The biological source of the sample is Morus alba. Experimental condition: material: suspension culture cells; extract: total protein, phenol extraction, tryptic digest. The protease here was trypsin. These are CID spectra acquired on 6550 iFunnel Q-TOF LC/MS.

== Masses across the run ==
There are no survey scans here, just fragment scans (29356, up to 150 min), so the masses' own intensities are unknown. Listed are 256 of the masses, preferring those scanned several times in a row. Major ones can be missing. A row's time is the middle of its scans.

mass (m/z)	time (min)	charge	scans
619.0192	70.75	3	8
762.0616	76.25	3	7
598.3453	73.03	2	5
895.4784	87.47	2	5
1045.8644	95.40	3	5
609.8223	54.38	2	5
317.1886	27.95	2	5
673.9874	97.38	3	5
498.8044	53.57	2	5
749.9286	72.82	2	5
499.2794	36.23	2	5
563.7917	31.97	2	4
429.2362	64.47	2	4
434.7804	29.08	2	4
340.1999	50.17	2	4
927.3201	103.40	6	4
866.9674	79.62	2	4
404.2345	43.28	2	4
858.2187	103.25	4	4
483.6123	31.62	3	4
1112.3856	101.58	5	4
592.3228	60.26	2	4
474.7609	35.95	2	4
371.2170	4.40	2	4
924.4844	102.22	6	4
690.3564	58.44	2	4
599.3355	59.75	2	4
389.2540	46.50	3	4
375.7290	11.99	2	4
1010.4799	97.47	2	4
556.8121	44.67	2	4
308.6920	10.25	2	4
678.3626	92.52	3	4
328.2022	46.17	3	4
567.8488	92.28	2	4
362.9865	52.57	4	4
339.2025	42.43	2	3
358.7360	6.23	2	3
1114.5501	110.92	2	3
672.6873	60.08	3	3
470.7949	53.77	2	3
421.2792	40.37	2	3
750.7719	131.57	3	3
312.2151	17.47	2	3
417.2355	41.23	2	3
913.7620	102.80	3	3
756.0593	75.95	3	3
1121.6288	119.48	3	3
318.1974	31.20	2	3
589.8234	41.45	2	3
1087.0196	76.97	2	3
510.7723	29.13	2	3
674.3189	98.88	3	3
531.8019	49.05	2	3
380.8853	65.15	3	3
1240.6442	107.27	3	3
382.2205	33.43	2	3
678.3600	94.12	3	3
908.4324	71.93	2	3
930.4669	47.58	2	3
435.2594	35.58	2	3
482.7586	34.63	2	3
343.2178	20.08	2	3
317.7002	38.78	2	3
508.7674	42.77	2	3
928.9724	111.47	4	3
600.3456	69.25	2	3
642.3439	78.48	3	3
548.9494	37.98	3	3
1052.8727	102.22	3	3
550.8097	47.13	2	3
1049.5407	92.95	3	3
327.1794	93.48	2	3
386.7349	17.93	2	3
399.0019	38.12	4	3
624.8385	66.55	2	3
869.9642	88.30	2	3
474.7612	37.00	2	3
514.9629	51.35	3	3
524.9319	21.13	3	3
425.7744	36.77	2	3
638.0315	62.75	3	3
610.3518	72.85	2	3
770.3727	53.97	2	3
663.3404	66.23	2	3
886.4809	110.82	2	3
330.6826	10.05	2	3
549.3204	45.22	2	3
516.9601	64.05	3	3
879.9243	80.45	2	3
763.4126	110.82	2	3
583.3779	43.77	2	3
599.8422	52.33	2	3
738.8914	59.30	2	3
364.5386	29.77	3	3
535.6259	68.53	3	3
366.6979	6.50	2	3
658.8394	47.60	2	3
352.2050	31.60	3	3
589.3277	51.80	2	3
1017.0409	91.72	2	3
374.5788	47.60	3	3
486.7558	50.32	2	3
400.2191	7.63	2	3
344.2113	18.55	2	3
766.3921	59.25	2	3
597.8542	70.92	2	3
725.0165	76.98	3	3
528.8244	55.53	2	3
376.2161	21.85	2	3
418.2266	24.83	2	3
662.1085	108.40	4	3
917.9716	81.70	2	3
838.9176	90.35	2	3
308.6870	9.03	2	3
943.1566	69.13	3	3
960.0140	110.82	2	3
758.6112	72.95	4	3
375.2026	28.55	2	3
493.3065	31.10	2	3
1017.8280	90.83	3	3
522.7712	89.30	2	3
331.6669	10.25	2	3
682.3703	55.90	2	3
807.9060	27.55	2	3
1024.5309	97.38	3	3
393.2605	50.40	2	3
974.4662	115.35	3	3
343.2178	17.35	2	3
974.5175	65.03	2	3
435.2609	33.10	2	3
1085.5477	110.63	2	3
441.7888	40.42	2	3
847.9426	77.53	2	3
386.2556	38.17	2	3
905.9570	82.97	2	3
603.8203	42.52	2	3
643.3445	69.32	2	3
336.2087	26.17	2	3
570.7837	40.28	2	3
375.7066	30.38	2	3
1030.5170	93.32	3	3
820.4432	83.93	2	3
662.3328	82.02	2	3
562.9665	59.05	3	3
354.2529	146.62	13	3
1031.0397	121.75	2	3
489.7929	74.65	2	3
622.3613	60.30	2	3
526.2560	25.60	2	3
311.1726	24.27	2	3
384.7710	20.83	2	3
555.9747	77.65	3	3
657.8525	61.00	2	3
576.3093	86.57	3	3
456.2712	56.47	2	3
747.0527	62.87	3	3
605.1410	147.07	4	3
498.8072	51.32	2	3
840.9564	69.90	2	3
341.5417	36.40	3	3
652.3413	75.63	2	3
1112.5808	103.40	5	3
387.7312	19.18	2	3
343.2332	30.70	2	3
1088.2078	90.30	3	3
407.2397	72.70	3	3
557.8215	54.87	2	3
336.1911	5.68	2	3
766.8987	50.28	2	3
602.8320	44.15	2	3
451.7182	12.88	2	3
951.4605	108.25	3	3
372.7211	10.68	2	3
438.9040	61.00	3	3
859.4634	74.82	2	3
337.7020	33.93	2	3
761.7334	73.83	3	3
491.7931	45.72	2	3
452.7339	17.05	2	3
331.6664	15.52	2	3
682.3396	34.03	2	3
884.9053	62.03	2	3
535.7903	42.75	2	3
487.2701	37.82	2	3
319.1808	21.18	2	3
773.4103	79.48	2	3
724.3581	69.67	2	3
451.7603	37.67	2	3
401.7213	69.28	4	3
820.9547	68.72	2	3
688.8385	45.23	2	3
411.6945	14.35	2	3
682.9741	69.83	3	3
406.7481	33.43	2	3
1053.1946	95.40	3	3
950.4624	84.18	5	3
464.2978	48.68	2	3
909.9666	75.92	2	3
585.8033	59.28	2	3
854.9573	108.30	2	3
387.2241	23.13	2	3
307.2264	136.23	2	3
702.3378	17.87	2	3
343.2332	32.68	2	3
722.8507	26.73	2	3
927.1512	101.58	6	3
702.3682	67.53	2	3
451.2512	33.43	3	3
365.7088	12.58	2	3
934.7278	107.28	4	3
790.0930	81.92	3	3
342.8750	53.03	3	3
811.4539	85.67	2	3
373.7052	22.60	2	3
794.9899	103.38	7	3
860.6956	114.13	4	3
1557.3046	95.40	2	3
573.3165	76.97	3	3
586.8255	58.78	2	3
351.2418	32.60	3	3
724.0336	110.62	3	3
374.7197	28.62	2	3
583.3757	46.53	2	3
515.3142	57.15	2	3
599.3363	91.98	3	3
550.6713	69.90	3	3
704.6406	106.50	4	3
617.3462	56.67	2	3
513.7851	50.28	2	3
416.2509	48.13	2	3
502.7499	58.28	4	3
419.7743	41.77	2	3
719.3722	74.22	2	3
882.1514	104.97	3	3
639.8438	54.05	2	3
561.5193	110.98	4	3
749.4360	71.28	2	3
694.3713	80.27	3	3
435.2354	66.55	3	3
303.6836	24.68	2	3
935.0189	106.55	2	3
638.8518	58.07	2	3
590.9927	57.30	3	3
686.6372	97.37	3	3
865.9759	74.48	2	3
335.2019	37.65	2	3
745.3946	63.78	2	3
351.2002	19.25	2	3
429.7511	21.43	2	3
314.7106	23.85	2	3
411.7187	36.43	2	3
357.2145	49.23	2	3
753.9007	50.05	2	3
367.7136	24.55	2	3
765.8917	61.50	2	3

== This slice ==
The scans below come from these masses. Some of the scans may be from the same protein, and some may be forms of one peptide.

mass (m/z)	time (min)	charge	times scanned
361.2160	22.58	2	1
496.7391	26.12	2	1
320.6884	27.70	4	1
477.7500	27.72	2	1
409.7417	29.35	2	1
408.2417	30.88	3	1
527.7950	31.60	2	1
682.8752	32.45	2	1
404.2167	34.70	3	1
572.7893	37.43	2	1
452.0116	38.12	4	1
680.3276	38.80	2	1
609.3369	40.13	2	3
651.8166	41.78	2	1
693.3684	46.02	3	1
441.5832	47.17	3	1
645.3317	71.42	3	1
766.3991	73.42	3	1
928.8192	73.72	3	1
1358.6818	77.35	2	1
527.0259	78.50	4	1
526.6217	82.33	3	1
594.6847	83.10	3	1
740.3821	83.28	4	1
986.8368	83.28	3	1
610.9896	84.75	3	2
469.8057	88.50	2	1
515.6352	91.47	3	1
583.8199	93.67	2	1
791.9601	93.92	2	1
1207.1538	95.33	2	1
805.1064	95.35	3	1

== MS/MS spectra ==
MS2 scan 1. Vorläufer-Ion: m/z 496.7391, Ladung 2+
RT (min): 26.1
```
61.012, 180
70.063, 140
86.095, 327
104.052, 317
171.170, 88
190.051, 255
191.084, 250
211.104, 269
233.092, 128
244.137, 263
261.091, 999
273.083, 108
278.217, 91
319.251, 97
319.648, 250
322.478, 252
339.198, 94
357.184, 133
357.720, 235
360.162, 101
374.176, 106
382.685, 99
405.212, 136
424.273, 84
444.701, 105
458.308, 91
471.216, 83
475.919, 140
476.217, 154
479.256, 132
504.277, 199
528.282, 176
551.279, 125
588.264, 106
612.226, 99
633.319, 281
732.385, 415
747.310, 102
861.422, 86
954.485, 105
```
Matched peaks:
* 104.052 = M immonium
* 233.092 = a2+
* 261.091 = b2+
* 360.162 = b3+
* 405.212 = y3+
* 504.277 = y4+
* 588.264 = b5+
* 633.319 = y5+
* 732.385 = y6+
* 861.422 = y7+
Match: MEVEVETR (almost certain)

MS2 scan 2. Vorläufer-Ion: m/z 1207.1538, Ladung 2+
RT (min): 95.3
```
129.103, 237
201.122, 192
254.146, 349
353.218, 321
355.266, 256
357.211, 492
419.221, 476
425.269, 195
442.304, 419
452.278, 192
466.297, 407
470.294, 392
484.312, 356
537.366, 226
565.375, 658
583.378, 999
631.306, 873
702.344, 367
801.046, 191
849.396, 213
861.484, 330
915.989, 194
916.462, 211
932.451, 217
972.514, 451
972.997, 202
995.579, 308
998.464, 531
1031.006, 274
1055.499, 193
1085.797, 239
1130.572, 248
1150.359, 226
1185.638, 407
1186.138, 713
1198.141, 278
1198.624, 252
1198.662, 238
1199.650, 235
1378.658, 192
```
Matched peaks:
* 129.103 = a2+
* 201.122 = int. SI
* 357.211 = b4+
* 419.221 = y4+
* 452.278 = b5-H2O+
* 470.294 = b5+
* 565.375 = b6-H2O+
* 583.378 = b6+
* 631.306 = y6+
* 702.344 = y7+
* 849.396 = y8+
* 972.514 = y18++
* 995.579 = b10+
* 1198.141 = precursor-H2O++
* 1198.624 = precursor-NH3++
Match: GVSILLPTDVVIADK(carb)FAPDANSK (about even)

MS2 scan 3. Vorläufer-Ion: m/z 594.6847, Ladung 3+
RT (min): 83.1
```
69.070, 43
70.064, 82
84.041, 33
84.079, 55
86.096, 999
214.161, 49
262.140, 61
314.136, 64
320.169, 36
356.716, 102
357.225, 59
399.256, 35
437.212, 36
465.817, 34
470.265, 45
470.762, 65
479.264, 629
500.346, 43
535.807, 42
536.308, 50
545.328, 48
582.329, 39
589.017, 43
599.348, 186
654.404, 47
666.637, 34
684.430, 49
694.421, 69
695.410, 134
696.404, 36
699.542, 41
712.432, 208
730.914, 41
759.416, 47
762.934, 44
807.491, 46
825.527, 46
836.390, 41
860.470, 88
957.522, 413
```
Matched peaks:
* 70.064 = P immonium
* 86.096 = L/I immonium
* 262.140 = y2+
* 314.136 = int. PTD
* 356.716 = b7++
* 479.264 = y9++
* 535.807 = y10++
* 536.308 = y10++ M+1
* 545.328 = y5+
* 599.348 = b6+
* 694.421 = b7-H2O+
* 695.410 = b7-NH3+
* 712.432 = b7+
* 759.416 = y7+
* 860.470 = y8+
* 957.522 = y9+
Match: AK(carb)GVSILLPTDVVIADK (less likely); or (carb)-AKGVSILLPTDVVIADK (less likely)
Too few site-determining ions to place the modification firmly.

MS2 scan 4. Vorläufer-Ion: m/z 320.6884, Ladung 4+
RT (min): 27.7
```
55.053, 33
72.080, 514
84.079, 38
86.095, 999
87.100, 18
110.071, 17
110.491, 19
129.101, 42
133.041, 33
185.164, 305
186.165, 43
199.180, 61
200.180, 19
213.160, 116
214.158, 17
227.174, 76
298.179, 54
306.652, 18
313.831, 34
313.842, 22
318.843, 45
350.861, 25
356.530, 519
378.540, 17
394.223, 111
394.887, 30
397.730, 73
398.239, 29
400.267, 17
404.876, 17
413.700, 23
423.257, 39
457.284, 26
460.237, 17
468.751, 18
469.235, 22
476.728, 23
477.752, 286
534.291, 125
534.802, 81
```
Matched peaks:
* 72.080 = V immonium
* 84.079 = K-NH3 immonium
* 86.095 = L/I immonium
* 87.100 = L/I immonium M+1
* 110.071 = H immonium
* 129.101 = y1-H2O+
* 185.164 = a2+
* 186.165 = a2+ M+1
* 199.180 = int. IL-CO
* 213.160 = b2+
* 227.174 = int. IL
* 356.530 = y9+++
* 378.540 = b10+++
* 394.223 = y10+++
* 397.730 = y7++
* 400.267 = y3+
* 457.284 = y4+
* 468.751 = y8-H2O++
* 469.235 = y8-NH3++
* 477.752 = y8++
* 534.291 = y9++
Match: VILC(cam)SHLGRPK (almost certain)

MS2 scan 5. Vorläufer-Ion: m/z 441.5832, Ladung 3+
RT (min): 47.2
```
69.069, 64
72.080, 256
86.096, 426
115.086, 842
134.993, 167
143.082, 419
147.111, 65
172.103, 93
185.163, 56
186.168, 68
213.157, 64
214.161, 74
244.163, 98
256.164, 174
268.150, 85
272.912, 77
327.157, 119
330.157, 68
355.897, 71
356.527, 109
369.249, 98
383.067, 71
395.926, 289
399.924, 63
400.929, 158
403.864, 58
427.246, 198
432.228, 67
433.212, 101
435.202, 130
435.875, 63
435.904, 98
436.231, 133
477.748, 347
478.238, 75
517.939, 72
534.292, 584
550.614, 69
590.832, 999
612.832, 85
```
Relative to scan 4, the neutral mass is about 43.00 Da heavier. Recurring here: scan 4's y8++, y9++ and y9+++. Moved by the same mass: scan 4's b2+ to 256.164.
Matched peaks:
* 72.080 = V immonium
* 86.096 = L/I immonium
* 115.086 = a1+
* 143.082 = b1+
* 147.111 = y1+
* 244.163 = y2+
* 256.164 = b2+
* 356.527 = y9+++
* 369.249 = b3+
* 435.904 = precursor-NH3+++
* 477.748 = y8++
* 534.292 = y9++
* 590.832 = y10++
Match: (carb)-VILC(cam)SHLGRPK (more likely than not)

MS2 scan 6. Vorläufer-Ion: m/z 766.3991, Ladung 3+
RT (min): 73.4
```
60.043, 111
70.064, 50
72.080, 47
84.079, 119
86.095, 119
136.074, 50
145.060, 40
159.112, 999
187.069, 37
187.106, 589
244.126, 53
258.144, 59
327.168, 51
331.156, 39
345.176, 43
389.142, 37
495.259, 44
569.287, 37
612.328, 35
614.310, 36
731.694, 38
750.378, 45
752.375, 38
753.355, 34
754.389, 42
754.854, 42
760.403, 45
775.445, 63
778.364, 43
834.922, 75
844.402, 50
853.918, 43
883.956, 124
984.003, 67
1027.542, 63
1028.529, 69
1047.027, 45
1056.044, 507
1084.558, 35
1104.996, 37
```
Matched peaks:
* 60.043 = a1+
* 72.080 = V immonium
* 84.079 = K-NH3 immonium
* 86.095 = L/I immonium
* 136.074 = Y immonium
* 145.060 = int. GS
* 159.112 = a2+
* 187.106 = b2+
* 244.126 = b3+
* 258.144 = y2-H2O+
* 331.156 = b4+
* 612.328 = b7-H2O+
* 753.355 = b14-NH3++
* 760.403 = precursor-H2O+++
* 775.445 = y7+
* 883.956 = y15++
* 984.003 = y17++
* 1027.542 = y18++
* 1047.027 = y19-H2O++
* 1056.044 = y19++
Match: SVGSSLVEEDKYDLATTLLEK (highly likely)

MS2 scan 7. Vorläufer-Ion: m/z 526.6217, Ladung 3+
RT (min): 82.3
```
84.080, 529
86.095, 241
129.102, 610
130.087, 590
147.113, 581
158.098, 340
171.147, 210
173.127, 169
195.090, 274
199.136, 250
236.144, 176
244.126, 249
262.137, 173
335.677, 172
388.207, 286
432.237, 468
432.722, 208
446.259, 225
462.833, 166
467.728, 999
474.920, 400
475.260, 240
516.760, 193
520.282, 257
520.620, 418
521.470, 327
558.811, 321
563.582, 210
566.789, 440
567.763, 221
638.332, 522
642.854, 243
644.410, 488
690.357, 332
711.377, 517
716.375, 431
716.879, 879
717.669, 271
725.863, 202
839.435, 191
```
Matched peaks:
* 84.080 = K-NH3 immonium
* 86.095 = L/I immonium
* 129.102 = a2+
* 130.087 = y1-NH3+
* 147.113 = y1+
* 244.126 = b3+
* 262.137 = y2+
* 446.259 = y4+
* 520.620 = precursor-H2O+++
* 644.410 = y6+
* 711.377 = y13++
Match: GVSILLPTDVVIADK and a calcium ion in place of two protons (+37.947 Da), position not fixed by the fragments (about even)

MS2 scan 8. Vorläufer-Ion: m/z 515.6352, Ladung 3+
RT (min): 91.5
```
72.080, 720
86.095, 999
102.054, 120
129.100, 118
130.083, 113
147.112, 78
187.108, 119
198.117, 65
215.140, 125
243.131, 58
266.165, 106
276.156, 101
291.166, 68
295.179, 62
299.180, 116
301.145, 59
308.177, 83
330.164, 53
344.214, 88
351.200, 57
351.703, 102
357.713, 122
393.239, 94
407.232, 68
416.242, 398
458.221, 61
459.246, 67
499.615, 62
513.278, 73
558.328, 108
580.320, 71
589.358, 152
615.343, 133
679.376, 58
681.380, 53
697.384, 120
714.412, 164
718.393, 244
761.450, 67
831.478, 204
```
Matched peaks:
* 72.080 = V immonium
* 86.095 = L/I immonium
* 102.054 = E immonium
* 129.100 = y1-H2O+
* 147.112 = y1+
* 187.108 = b2+
* 215.140 = int. IE-CO
* 243.131 = int. IE
* 276.156 = y2+
* 295.179 = y5++
* 308.177 = b6++
* 330.164 = int. IES
* 357.713 = b7++
* 407.232 = y7-H2O++
* 416.242 = y7++
* 513.278 = b10-H2O++
* 558.328 = b5+
* 589.358 = y5+
* 615.343 = b6+
* 697.384 = b7-NH3+
* 714.412 = b7+
* 718.393 = y6+
* 831.478 = y7+
Match: VSSK(carb)IGVIESLLEK (about even); or (carb)-VSSKIGVIESLLEK (less likely)
Too few site-determining ions to place the modification firmly.

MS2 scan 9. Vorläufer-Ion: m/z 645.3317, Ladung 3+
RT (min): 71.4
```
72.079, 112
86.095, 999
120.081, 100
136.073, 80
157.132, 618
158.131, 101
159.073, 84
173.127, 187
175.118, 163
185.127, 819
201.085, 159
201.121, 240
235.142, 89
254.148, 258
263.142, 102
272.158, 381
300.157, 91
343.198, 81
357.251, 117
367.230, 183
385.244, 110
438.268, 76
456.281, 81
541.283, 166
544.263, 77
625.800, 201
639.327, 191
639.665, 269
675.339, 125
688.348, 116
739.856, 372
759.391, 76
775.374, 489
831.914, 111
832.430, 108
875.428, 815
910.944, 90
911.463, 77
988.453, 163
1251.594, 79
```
Matched peaks:
* 72.079 = V immonium
* 86.095 = L/I immonium
* 120.081 = F immonium
* 136.073 = Y immonium
* 157.132 = a2+
* 173.127 = int. SL-CO
* 175.118 = y1+
* 185.127 = b2+
* 201.085 = int. AE
* 201.121 = int. SL
* 254.148 = b3-H2O+
* 272.158 = b3+
* 300.157 = int. AEV
* 343.198 = int. ASLA
* 357.251 = a4+
* 367.230 = b4-H2O+
* 385.244 = b4+
* 438.268 = b5-H2O+
* 456.281 = b5+
* 541.283 = y5+
* 544.263 = y10++
* 625.800 = y11++
* 639.327 = precursor-H2O+++
* 639.665 = precursor-NH3+++
* 675.339 = y12++
* 688.348 = y6+
* 739.856 = y13++
* 759.391 = y7+
* 775.374 = y14++
* 831.914 = y15++
* 875.428 = y16++
* 910.944 = y17++
* 988.453 = y9+
Match: LASLAEVYVNDAFGTAHR (highly likely); or LASLADLYVNDAFGTAHR (less likely)
The evidence is split between these peptides.

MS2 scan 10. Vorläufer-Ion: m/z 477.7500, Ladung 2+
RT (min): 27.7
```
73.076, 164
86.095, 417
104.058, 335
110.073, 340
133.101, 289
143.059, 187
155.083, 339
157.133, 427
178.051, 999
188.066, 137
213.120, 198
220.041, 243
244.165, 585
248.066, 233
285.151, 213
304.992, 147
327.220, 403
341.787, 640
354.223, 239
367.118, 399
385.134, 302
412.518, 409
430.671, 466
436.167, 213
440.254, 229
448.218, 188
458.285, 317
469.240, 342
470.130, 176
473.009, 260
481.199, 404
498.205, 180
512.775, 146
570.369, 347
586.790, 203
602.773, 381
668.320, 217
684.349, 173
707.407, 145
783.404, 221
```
Matched peaks:
* 86.095 = L/I immonium
* 110.073 = H immonium
* 244.165 = y2+
* 248.066 = b2+
* 354.223 = y6++
* 367.118 = b3-H2O+
* 385.134 = b3+
* 440.254 = y4-NH3+
* 469.240 = precursor-NH3++
* 498.205 = b4+
* 570.369 = y5+
Match: C(cam)SHLGRPK (highly likely)

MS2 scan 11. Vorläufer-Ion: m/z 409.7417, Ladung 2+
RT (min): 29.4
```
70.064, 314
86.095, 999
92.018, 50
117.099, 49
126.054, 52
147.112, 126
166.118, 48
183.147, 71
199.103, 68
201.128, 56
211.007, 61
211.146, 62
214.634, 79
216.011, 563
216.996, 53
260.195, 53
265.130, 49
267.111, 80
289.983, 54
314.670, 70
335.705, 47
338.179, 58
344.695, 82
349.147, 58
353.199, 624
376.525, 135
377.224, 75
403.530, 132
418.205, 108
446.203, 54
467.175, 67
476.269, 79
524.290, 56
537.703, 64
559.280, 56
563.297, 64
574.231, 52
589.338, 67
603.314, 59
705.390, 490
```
Matched peaks:
* 70.064 = P immonium
* 86.095 = L/I immonium
* 147.112 = y1+
* 183.147 = a2+
* 211.146 = b2+
* 260.195 = y2+
* 349.147 = int. NAY
* 353.199 = y6++
* 446.203 = int. PNAY
* 559.280 = b5+
* 705.390 = y6+
Match: IPNAYIK (more likely than not)

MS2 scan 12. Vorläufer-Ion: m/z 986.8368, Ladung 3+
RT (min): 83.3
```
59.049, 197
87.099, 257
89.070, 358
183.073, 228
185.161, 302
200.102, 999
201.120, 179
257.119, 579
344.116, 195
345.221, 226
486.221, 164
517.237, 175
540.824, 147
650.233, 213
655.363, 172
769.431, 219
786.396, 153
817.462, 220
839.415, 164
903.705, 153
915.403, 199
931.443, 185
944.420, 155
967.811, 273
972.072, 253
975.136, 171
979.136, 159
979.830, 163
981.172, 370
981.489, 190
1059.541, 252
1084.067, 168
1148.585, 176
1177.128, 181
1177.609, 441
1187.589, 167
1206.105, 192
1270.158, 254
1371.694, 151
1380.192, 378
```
Matched peaks: nothing assigned
Match: no peptide assigned

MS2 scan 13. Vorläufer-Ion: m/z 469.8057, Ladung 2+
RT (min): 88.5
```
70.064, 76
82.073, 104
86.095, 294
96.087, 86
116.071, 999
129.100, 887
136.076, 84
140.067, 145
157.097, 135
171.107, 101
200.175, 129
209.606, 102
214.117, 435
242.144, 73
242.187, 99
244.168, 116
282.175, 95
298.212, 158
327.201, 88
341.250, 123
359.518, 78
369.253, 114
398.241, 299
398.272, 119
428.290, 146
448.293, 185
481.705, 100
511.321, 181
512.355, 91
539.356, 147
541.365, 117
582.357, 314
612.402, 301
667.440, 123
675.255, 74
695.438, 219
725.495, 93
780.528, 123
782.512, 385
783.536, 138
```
Matched peaks:
* 70.064 = P immonium
* 86.095 = L/I immonium
* 116.071 = y1+
* 129.100 = a1+
* 157.097 = b1+
* 214.117 = b2+
* 242.187 = int. LK
* 244.168 = y2+
* 298.212 = int. LAL
* 327.201 = b3+
* 398.241 = b4+
* 428.290 = y4+
* 511.321 = b5+
* 541.365 = y5+
* 582.357 = b6+
* 612.402 = y6+
* 695.438 = b7+
* 725.495 = y7+
* 782.512 = y8+
Match: (carb)-IGLALALKP (more likely than not); or (carb)-LGLALALKP (less likely)
I/L variants: identical fragment masses.

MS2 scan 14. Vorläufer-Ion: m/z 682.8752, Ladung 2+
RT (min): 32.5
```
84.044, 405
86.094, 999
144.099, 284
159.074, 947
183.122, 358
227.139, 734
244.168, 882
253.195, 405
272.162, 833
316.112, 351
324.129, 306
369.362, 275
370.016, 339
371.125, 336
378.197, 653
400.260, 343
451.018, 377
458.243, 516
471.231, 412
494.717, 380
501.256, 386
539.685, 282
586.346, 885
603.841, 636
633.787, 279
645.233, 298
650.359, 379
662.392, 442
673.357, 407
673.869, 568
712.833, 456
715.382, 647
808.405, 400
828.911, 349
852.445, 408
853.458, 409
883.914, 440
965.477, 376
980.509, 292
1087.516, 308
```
Matched peaks:
* 84.044 = E-H2O immonium
* 86.094 = L/I immonium
* 159.074 = b2+
* 227.139 = y2-NH3+
* 244.168 = y2+
* 272.162 = b3+
* 400.260 = y3+
* 586.346 = y4+
* 603.841 = y9++
* 650.359 = b6+
* 673.869 = precursor-H2O++
* 715.382 = y5+
* 852.445 = y6+
* 965.477 = b8+
* 980.509 = y7+
Match: SALIQHEWRPK (almost certain)

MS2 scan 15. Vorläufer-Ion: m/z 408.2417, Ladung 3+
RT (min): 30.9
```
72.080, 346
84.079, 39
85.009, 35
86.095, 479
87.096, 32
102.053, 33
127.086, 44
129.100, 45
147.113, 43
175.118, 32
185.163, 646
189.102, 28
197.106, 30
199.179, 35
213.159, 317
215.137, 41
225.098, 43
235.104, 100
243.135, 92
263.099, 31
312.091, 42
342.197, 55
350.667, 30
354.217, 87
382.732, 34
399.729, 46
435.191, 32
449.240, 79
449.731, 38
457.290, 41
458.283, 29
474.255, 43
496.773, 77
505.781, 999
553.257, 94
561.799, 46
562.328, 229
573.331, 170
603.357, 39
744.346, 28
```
Against scan 4, this peptide measures about 57.02 Da lighter. The peaks in common include scan 4's b2+ and y4+. Moved by the same mass, divided by the ion's charge: scan 4's y8++ to 449.240, y9++ to 505.781.
Matched peaks:
* 72.080 = V immonium
* 84.079 = K-NH3 immonium
* 86.095 = L/I immonium
* 147.113 = y1+
* 185.163 = a2+
* 213.159 = b2+
* 225.098 = int. SH
* 354.217 = y6++
* 449.240 = y8++
* 457.290 = y4+
* 496.773 = y9-H2O++
* 505.781 = y9++
* 562.328 = y10++
Match: VILCSHLGRPK (almost certain)

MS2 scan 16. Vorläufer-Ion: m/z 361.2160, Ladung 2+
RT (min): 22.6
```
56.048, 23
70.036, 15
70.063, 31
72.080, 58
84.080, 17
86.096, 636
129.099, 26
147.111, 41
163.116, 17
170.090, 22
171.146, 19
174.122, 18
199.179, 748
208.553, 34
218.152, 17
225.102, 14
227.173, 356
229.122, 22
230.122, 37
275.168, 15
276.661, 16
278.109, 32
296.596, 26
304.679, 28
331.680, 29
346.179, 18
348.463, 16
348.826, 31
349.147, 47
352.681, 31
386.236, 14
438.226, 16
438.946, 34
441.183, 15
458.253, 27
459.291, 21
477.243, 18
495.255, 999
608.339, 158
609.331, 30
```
Matched peaks:
* 84.080 = K-NH3 immonium
* 86.096 = L/I immonium
* 147.111 = y1+
* 199.179 = a2+
* 218.152 = y2+
* 227.173 = b2+
* 275.168 = y3+
* 304.679 = y6++
* 349.147 = int. GYGA
* 438.226 = y4+
* 495.255 = y5+
* 608.339 = y6+
Match: LIGYGAK (almost certain)

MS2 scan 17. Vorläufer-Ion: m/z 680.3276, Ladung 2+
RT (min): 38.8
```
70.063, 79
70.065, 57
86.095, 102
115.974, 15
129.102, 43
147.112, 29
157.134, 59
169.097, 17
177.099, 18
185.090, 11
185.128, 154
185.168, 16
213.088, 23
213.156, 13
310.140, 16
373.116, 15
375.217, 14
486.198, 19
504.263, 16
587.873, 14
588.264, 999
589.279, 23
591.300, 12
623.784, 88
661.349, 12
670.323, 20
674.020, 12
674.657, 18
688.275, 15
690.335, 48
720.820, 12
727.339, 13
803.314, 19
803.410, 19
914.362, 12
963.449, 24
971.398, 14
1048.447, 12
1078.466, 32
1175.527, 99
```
Matched peaks:
* 70.065 = P immonium
* 86.095 = L/I immonium
* 129.102 = y1-H2O+
* 147.112 = y1+
* 157.134 = a2+
* 169.097 = int. AP
* 185.090 = int. PD-CO
* 185.128 = b2+
* 213.088 = int. PD
* 373.116 = int. PDC(cam)
* 375.217 = y3+
* 486.198 = int. PDC(cam)I
* 504.263 = y4+
* 588.264 = y10++
* 623.784 = y11++
* 670.323 = b6+
* 690.335 = y6+
* 727.339 = b7+
* 803.410 = y7+
* 963.449 = y8+
* 1078.466 = y9+
* 1175.527 = y10+
Match: IAPDC(cam)IGEEVEK (almost certain)

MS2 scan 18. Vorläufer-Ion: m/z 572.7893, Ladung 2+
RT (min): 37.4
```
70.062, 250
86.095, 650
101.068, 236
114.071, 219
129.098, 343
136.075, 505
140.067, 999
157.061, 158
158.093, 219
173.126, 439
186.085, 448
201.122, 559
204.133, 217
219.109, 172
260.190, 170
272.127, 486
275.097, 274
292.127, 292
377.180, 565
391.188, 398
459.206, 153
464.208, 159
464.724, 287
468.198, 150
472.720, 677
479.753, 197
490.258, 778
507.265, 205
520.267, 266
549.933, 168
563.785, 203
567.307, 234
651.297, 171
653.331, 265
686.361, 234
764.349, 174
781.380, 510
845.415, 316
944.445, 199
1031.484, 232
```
Matched peaks:
* 86.095 = L/I immonium
* 136.075 = Y immonium
* 158.093 = y1-NH3+
* 173.126 = a2+
* 201.122 = b2+
* 292.127 = int. YQ
* 377.180 = y3+
* 391.188 = y6++
* 464.208 = y7-NH3++
* 472.720 = y7++
* 490.258 = y4+
* 563.785 = precursor-H2O++
* 653.331 = y5+
* 764.349 = y6-NH3+
* 781.380 = y6+
* 944.445 = y7+
* 1031.484 = y8+
Match: LSYQYISDR (highly likely)

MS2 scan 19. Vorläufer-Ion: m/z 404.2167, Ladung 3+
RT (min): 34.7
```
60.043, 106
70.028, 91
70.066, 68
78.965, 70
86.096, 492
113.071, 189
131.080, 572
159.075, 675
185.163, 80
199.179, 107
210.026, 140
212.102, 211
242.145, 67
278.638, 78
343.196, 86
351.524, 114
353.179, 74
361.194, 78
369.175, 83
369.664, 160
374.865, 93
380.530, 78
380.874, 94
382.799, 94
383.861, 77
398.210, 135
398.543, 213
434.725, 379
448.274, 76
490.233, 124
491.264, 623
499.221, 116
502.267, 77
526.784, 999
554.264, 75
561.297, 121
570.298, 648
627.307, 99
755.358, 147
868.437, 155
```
Matched peaks:
* 86.096 = L/I immonium
* 131.080 = a2+
* 159.075 = b2+
* 212.102 = b3-H2O+
* 343.196 = b4+
* 351.524 = y8+++
* 361.194 = y2+
* 369.175 = y5-H2O++
* 369.664 = y5-NH3++
* 398.210 = precursor-H2O+++
* 398.543 = precursor-NH3+++
* 434.725 = y6++
* 490.233 = y3+
* 491.264 = y7++
* 526.784 = y8++
* 561.297 = y9-H2O++
* 570.298 = y9++
* 627.307 = y4+
* 755.358 = y5+
* 868.437 = y6+
Match: ASALIQHEWR (almost certain)

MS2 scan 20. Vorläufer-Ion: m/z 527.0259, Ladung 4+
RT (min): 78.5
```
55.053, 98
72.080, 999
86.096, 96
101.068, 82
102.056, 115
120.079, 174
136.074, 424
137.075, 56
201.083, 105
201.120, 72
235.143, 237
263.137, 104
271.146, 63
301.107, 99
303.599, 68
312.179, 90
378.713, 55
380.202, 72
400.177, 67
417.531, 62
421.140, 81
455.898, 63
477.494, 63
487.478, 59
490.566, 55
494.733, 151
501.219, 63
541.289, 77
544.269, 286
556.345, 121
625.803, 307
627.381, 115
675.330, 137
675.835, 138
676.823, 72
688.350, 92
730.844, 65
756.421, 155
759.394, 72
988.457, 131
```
Matched peaks:
* 72.080 = V immonium
* 86.096 = L/I immonium
* 102.056 = E immonium
* 120.079 = F immonium
* 136.074 = Y immonium
* 235.143 = int. VY-CO
* 263.137 = int. VY
* 271.146 = y5++
* 312.179 = y2+
* 378.713 = b7++
* 380.202 = y7++
* 417.531 = y11+++
* 494.733 = y9++
* 541.289 = y5+
* 544.269 = y10++
* 556.345 = b5+
* 625.803 = y11++
* 627.381 = b6+
* 675.330 = y12++
* 675.835 = y12++ M+1
* 688.350 = y6+
* 730.844 = y13-H2O++
* 756.421 = b7+
* 759.394 = y7+
* 988.457 = y9+
Match: K(carb)LASLAEVYVNDAFGTAHR (about even); or (carb)-KLASLAEVYVNDAFGTAHR (about even)
Too few site-determining ions to place the modification firmly.

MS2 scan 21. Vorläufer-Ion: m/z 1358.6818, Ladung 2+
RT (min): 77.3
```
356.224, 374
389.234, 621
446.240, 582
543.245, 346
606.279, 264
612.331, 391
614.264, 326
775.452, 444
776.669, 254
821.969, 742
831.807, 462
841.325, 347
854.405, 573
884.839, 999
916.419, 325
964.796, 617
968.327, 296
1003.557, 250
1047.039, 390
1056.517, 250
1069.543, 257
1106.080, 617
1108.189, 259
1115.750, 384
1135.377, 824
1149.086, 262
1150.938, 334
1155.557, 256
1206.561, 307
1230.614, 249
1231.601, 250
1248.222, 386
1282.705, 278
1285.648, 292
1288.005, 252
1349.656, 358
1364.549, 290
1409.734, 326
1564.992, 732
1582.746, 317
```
Matched peaks:
* 389.234 = y3+
* 606.279 = b6+
* 775.452 = y7+
* 1003.557 = y9+
* 1047.039 = y19-H2O++
* 1149.086 = y21++
* 1155.557 = b22-H2O++
* 1230.614 = y22++
* 1285.648 = b24++
* 1349.656 = precursor-H2O++
* 1409.734 = y12+
Match: AQGYSVGSSLVEEDKYDLATTLLEK (highly likely)

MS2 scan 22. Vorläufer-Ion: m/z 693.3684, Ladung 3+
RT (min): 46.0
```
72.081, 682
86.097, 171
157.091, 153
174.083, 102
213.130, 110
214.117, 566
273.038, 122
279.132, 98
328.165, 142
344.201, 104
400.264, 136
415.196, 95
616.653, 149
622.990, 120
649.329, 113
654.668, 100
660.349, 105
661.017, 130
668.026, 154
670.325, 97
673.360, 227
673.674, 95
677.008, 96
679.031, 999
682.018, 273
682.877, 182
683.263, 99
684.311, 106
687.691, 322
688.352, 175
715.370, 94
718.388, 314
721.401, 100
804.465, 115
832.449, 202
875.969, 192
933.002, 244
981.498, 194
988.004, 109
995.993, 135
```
Matched peaks:
* 72.081 = V immonium
* 86.097 = L/I immonium
* 214.117 = b2+
* 328.165 = b3+
* 400.264 = y3+
* 415.196 = b4+
* 673.360 = b13-H2O++
* 682.877 = y11++
* 687.691 = precursor-NH3+++
* 718.388 = y12++
* 832.449 = y14++
* 875.969 = y15++
* 933.002 = y16++
* 981.498 = y17-NH3++
Match: VNNSGK(carb)ASALIQHEWRPK (about even)

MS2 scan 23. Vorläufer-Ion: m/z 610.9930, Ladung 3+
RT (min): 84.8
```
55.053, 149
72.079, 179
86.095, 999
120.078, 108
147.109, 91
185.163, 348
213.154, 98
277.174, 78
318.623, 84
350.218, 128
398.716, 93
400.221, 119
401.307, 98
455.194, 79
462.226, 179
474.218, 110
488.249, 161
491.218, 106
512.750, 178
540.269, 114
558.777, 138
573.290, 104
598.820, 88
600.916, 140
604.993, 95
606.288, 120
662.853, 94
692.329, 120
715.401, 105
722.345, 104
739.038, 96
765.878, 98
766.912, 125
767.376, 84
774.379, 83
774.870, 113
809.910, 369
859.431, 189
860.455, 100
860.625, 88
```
Matched peaks: nothing assigned
Match: no confident match

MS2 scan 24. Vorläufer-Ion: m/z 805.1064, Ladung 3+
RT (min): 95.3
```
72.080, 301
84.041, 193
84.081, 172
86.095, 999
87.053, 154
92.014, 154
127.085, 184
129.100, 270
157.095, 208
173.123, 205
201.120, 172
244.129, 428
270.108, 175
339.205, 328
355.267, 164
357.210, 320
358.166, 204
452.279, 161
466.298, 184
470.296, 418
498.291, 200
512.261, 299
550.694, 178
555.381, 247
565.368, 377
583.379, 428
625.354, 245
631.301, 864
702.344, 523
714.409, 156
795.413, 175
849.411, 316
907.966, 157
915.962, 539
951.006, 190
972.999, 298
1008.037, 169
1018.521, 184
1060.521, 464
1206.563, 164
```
Matched peaks:
* 72.080 = V immonium
* 84.081 = K-NH3 immonium
* 86.095 = L/I immonium
* 129.100 = a2+
* 157.095 = b2+
* 244.129 = b3+
* 339.205 = b4-H2O+
* 357.210 = b4+
* 452.279 = b5-H2O+
* 470.296 = b5+
* 555.381 = a6+
* 565.368 = b6-H2O+
* 583.379 = b6+
* 625.354 = int. PTDVVI
* 631.301 = y6+
* 702.344 = y7+
* 849.411 = y8+
* 915.962 = y17++
* 1206.563 = y11+
Match: GVSILLPTDVVIADK(carb)FAPDANSK (about even)

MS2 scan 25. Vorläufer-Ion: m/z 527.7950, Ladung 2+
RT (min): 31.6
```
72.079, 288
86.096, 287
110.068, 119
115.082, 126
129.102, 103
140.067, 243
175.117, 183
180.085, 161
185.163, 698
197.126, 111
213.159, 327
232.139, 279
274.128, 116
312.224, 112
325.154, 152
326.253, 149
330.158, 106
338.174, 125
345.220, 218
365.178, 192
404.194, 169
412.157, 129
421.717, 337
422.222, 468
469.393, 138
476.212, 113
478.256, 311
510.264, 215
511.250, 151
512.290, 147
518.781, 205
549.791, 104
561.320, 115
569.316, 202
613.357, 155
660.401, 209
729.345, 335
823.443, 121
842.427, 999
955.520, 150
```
Compared with scan 15, the neutral mass is about 168.13 Da lighter. The peaks in common include scan 15's b2+. Shifted by that mass, divided by the ion's charge: scan 15's y8++ to 365.178 (y6++ here), y9++ to 421.717 (y7++ here), y10++ to 478.256 (y8++ here).
Matched peaks:
* 72.079 = V immonium
* 86.096 = L/I immonium
* 110.068 = H immonium
* 175.117 = y1+
* 185.163 = a2+
* 213.159 = b2+
* 232.139 = y2+
* 345.220 = y3+
* 365.178 = y6++
* 421.717 = y7++
* 478.256 = y8++
* 518.781 = precursor-H2O++
* 569.316 = y5+
* 729.345 = y6+
* 823.443 = b7+
* 842.427 = y7+
* 955.520 = y8+
Match: VILC(cam)SHLGR (almost certain)

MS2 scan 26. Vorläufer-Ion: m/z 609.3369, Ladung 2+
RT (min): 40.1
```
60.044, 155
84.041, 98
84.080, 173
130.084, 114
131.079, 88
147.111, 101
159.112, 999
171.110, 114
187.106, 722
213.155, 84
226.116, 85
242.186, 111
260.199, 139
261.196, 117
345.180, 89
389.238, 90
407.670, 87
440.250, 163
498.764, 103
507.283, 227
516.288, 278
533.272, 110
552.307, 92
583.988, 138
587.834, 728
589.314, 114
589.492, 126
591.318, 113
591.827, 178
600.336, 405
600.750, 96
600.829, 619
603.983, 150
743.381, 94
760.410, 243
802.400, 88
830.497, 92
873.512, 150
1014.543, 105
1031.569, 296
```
Matched peaks:
* 60.044 = a1+
* 84.080 = K-NH3 immonium
* 130.084 = y1-NH3+
* 147.111 = y1+
* 159.112 = a2+
* 187.106 = b2+
* 226.116 = b3-H2O+
* 242.186 = y2-H2O+
* 260.199 = y2+
* 345.180 = b4+
* 389.238 = y3+
* 440.250 = b5-H2O+
* 507.283 = y9-H2O++
* 516.288 = y9++
* 589.314 = y5+
* 600.336 = precursor-H2O++
* 600.829 = precursor-NH3++
* 743.381 = y6-NH3+
* 760.410 = y6+
* 873.512 = y7+
* 1014.543 = y9-NH3+
* 1031.569 = y9+
Match: SVGTLK(carb)EAELK (highly likely)

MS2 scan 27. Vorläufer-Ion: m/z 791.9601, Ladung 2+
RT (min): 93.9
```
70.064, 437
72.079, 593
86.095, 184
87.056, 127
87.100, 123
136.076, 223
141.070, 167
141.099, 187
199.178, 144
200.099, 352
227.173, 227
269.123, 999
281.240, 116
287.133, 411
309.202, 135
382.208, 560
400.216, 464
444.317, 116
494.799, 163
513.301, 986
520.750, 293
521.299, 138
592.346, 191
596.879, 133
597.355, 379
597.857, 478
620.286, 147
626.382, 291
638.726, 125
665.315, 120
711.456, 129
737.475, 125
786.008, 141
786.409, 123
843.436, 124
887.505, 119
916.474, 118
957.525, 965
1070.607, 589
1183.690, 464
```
Matched peaks:
* 70.064 = P immonium
* 72.079 = V immonium
* 86.095 = L/I immonium
* 199.178 = int. IL-CO
* 227.173 = int. IL
* 269.123 = b3-H2O+
* 287.133 = b3+
* 382.208 = b4-H2O+
* 400.216 = b4+
* 513.301 = b5+
* 592.346 = y11++
* 626.382 = b6+
* 843.436 = y8-NH3+
* 957.525 = y9+
* 1070.607 = y10+
* 1183.690 = y11+
Match: (carb)-GVSILLPTDVVIADK (about even)

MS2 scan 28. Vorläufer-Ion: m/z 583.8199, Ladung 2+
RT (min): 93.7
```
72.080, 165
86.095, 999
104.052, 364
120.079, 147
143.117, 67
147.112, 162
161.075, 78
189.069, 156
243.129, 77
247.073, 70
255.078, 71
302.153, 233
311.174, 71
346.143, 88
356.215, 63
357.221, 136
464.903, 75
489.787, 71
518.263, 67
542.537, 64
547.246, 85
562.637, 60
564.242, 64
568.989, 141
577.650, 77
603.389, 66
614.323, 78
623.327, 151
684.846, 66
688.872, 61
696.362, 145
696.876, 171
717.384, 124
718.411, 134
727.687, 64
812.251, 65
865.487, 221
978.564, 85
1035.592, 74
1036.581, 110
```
Matched peaks:
* 72.080 = V immonium
* 86.095 = L/I immonium
* 104.052 = M immonium
* 120.079 = F immonium
* 147.112 = y1+
* 161.075 = a2+
* 189.069 = b2+
* 247.073 = int. DM
* 302.153 = b3+
* 346.143 = int. DMV
* 489.787 = y8++
* 564.242 = b5+
* 603.389 = y5+
* 718.411 = y6+
* 865.487 = y7+
* 978.564 = y8+
* 1035.592 = y9+
Match: MGLFDMVLIK (almost certain)

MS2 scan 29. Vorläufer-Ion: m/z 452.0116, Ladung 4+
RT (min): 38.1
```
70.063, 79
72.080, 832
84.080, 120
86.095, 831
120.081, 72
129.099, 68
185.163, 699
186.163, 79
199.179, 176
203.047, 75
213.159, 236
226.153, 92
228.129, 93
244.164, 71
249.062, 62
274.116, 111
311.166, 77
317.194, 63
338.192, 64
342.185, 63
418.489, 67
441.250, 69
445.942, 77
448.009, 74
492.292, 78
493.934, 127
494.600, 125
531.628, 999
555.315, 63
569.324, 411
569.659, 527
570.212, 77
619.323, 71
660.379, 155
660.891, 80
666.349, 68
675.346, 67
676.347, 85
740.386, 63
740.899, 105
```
Matched peaks:
* 70.063 = P immonium
* 72.080 = V immonium
* 84.080 = K-NH3 immonium
* 86.095 = L/I immonium
* 185.163 = a2+
* 213.159 = b2+
* 226.153 = y2-H2O+
* 244.164 = y2+
* 493.934 = y13+++
* 531.628 = y14+++
* 569.324 = y15+++
* 569.659 = y15+++ M+1
* 660.379 = y12++
* 740.386 = y13++
Match: VILC(cam)SHLGRPK(carb)GVTPK (less likely)

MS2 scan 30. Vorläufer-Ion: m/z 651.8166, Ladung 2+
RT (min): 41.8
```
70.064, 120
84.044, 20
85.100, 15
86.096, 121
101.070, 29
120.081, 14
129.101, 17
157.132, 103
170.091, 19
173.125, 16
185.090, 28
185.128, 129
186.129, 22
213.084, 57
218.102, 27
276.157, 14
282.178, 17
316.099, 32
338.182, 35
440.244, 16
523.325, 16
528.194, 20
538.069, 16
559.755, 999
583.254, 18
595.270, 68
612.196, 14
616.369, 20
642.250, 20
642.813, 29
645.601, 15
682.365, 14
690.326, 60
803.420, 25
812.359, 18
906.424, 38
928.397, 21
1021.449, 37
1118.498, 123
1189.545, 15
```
Against scan 17, the neutral mass is about 57.02 Da lighter. The peaks in common include that scan's b2+, y6+ and y7+. Shifted by that mass, divided by the ion's charge: that scan's y8+ to 906.424, y9+ to 1021.449, y10+ to 1118.498, y10++ to 559.755, y11++ to 595.270.
Matched peaks:
* 70.064 = P immonium
* 84.044 = E-H2O immonium
* 86.096 = L/I immonium
* 129.101 = y1-H2O+
* 157.132 = a2+
* 185.128 = b2+
* 276.157 = y2+
* 282.178 = b3+
* 559.755 = y10++
* 595.270 = y11++
* 642.813 = precursor-H2O++
* 690.326 = y6+
* 803.420 = y7+
* 906.424 = y8+
* 928.397 = b9+
* 1021.449 = y9+
* 1118.498 = y10+
* 1189.545 = y11+
Match: IAPDCIGEEVEK (almost certain)

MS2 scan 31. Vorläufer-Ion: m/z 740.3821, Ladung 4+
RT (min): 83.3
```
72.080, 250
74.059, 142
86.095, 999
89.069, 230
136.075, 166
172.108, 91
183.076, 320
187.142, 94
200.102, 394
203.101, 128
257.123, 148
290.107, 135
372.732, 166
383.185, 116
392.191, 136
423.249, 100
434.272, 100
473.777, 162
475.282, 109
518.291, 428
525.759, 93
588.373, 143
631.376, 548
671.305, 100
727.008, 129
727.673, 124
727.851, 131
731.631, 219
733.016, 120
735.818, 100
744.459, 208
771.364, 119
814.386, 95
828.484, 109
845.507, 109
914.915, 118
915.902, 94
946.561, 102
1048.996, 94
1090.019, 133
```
Matched peaks:
* 72.080 = V immonium
* 74.059 = y1++
* 86.095 = L/I immonium
* 136.075 = Y immonium
* 172.108 = a2+
* 183.076 = b2-NH3+
* 200.102 = b2+
* 203.101 = int. TT
* 257.123 = b3+
* 372.732 = y6++
* 473.777 = y8++
* 518.291 = y4+
* 631.376 = y5+
* 744.459 = y6+
* 828.484 = y7-NH3+
* 845.507 = y7+
* 914.915 = b17++
* 946.561 = y8+
Match: AQGYSVGSSLVEEDKYDLATTLLEK(carb)AK (less likely); or AQGYSVGSSLVEEDKYDLATTLLEKAK(carb) (less likely)
Too few site-determining ions to place the modification firmly.

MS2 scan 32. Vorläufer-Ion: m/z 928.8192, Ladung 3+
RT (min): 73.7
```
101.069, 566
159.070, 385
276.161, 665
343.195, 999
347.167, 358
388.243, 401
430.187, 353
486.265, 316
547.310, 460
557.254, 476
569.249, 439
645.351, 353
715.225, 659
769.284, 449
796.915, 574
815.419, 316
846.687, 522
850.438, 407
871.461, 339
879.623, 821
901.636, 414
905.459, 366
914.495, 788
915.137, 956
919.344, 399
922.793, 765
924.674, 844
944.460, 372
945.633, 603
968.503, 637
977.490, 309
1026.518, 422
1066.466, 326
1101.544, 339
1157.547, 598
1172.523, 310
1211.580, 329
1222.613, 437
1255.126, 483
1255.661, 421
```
Matched peaks:
* 343.195 = b4+
* 645.351 = b11++
* 796.915 = y14++
* 850.438 = b8+
* 977.490 = y9+
* 1255.126 = b22++
Match: ASALIQHEWRPK(carb)SLFTISGEVDTR (less likely)

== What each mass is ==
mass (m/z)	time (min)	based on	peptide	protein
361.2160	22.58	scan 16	LIGYGAK	Phosphoglycerate kinase (W9QWX1)
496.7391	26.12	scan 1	MEVEVETR	nicotinate-nucleotide diphosphorylase (carboxylating) (W9SGV4)
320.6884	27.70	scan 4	VILC(cam)SHLGRPK	Phosphoglycerate kinase (W9QWX1)
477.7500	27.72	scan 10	C(cam)SHLGRPK	Phosphoglycerate kinase (W9QWX1)
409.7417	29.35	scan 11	IPNAYIK (uncertain)	rbcl, if the peptide is right
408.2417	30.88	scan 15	VILCSHLGRPK	Phosphoglycerate kinase (W9QWX1)
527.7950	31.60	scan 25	VILC(cam)SHLGR	Phosphoglycerate kinase (W9QWX1)
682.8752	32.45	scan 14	SALIQHEWRPK	Mitochondrial outer membrane protein porin of 36 kDa (W9R9M3)
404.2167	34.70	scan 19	ASALIQHEWR	Mitochondrial outer membrane protein porin of 36 kDa (W9R9M3)
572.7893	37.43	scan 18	LSYQYISDR	Chaperone protein ClpC (W9R8X7)
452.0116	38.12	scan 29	VILC(cam)SHLGRPK(carb)GVTPK (only a guess)	Phosphoglycerate kinase (W9QWX1), if the peptide is right
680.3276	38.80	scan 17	IAPDC(cam)IGEEVEK	Phosphoglycerate kinase (W9QWX1)
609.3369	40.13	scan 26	SVGTLK(carb)EAELK	Phosphoglycerate kinase (W9QWX1)
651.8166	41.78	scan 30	IAPDCIGEEVEK	Phosphoglycerate kinase (W9QWX1)
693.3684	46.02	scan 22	VNNSGK(carb)ASALIQHEWRPK (only a guess)	Mitochondrial outer membrane protein porin of 36 kDa (W9R9M3), if the peptide is right
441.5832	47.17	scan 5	(carb)-VILC(cam)SHLGRPK (uncertain)	Phosphoglycerate kinase (W9QWX1), if the peptide is right
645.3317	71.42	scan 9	LASLAEVYVNDAFGTAHR	Phosphoglycerate kinase (W9QWX1)
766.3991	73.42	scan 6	SVGSSLVEEDKYDLATTLLEK	Phosphoglycerate kinase (W9QWX1)
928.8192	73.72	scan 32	ASALIQHEWRPK(carb)SLFTISGEVDTR (only a guess)	Mitochondrial outer membrane protein porin of 36 kDa (W9R9M3), if the peptide is right
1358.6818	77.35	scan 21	AQGYSVGSSLVEEDKYDLATTLLEK	Phosphoglycerate kinase (W9QWX1)
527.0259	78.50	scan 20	K(carb)LASLAEVYVNDAFGTAHR (only a guess)	Phosphoglycerate kinase (W9QWX1), if the peptide is right
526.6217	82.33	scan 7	GVSILLPTDVVIADK plus a calcium ion in place of two protons (+37.947 Da), site not determined (only a guess)	Phosphoglycerate kinase (W9QWX1), if the peptide is right
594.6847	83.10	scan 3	AK(carb)GVSILLPTDVVIADK (only a guess)	Phosphoglycerate kinase (W9QWX1), if the peptide is right
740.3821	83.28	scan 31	AQGYSVGSSLVEEDKYDLATTLLEK(carb)AK (only a guess)	Phosphoglycerate kinase (W9QWX1), if the peptide is right
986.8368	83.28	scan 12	no label	-
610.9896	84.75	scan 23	no label	-
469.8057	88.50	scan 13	(carb)-IGLALALKP (I or L uncertain)	Mitochondrial outer membrane protein porin of 36 kDa (W9R9M3)
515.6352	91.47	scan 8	VSSK(carb)IGVIESLLEK (uncertain)	Phosphoglycerate kinase (W9QWX1), if the peptide is right
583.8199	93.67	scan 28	MGLFDMVLIK	nicotinate-nucleotide diphosphorylase (carboxylating) (W9SGV4)
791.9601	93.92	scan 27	(carb)-GVSILLPTDVVIADK (only a guess)	Phosphoglycerate kinase (W9QWX1), if the peptide is right
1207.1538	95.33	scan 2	GVSILLPTDVVIADK(carb)FAPDANSK (only a guess)	Phosphoglycerate kinase (W9QWX1), if the peptide is right
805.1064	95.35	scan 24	GVSILLPTDVVIADK(carb)FAPDANSK (only a guess)	Phosphoglycerate kinase (W9QWX1), if the peptide is right

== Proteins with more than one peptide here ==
- Scans 1 and 28: 2 peptides of nicotinate-nucleotide diphosphorylase (carboxylating) (L484_009961, W9SGV4, Morus notabilis). These scans cover residues 223-232 and 260-267 of its 376 residues.
- Scans 4, 6, 9, 10, 15, 16, 17, 21, 25, 26 and 30: 9 peptides of Phosphoglycerate kinase (L484_003013, W9QWX1, Morus notabilis). These scans cover residues 6-16, 52-69, 94-105, 138-155 and 233-257 of its 401 residues. Scans 2, 3, 5, 7, 8, 20, 24, 27, 29 and 31 may belong here too.
- Scans 13, 14 and 19: 3 peptides of Mitochondrial outer membrane protein porin of 36 kDa (L484_021090, W9R9M3, Morus notabilis). These scans cover residues 237-248 and 268-276 of its 276 residues. Scans 22 and 32 may belong here too.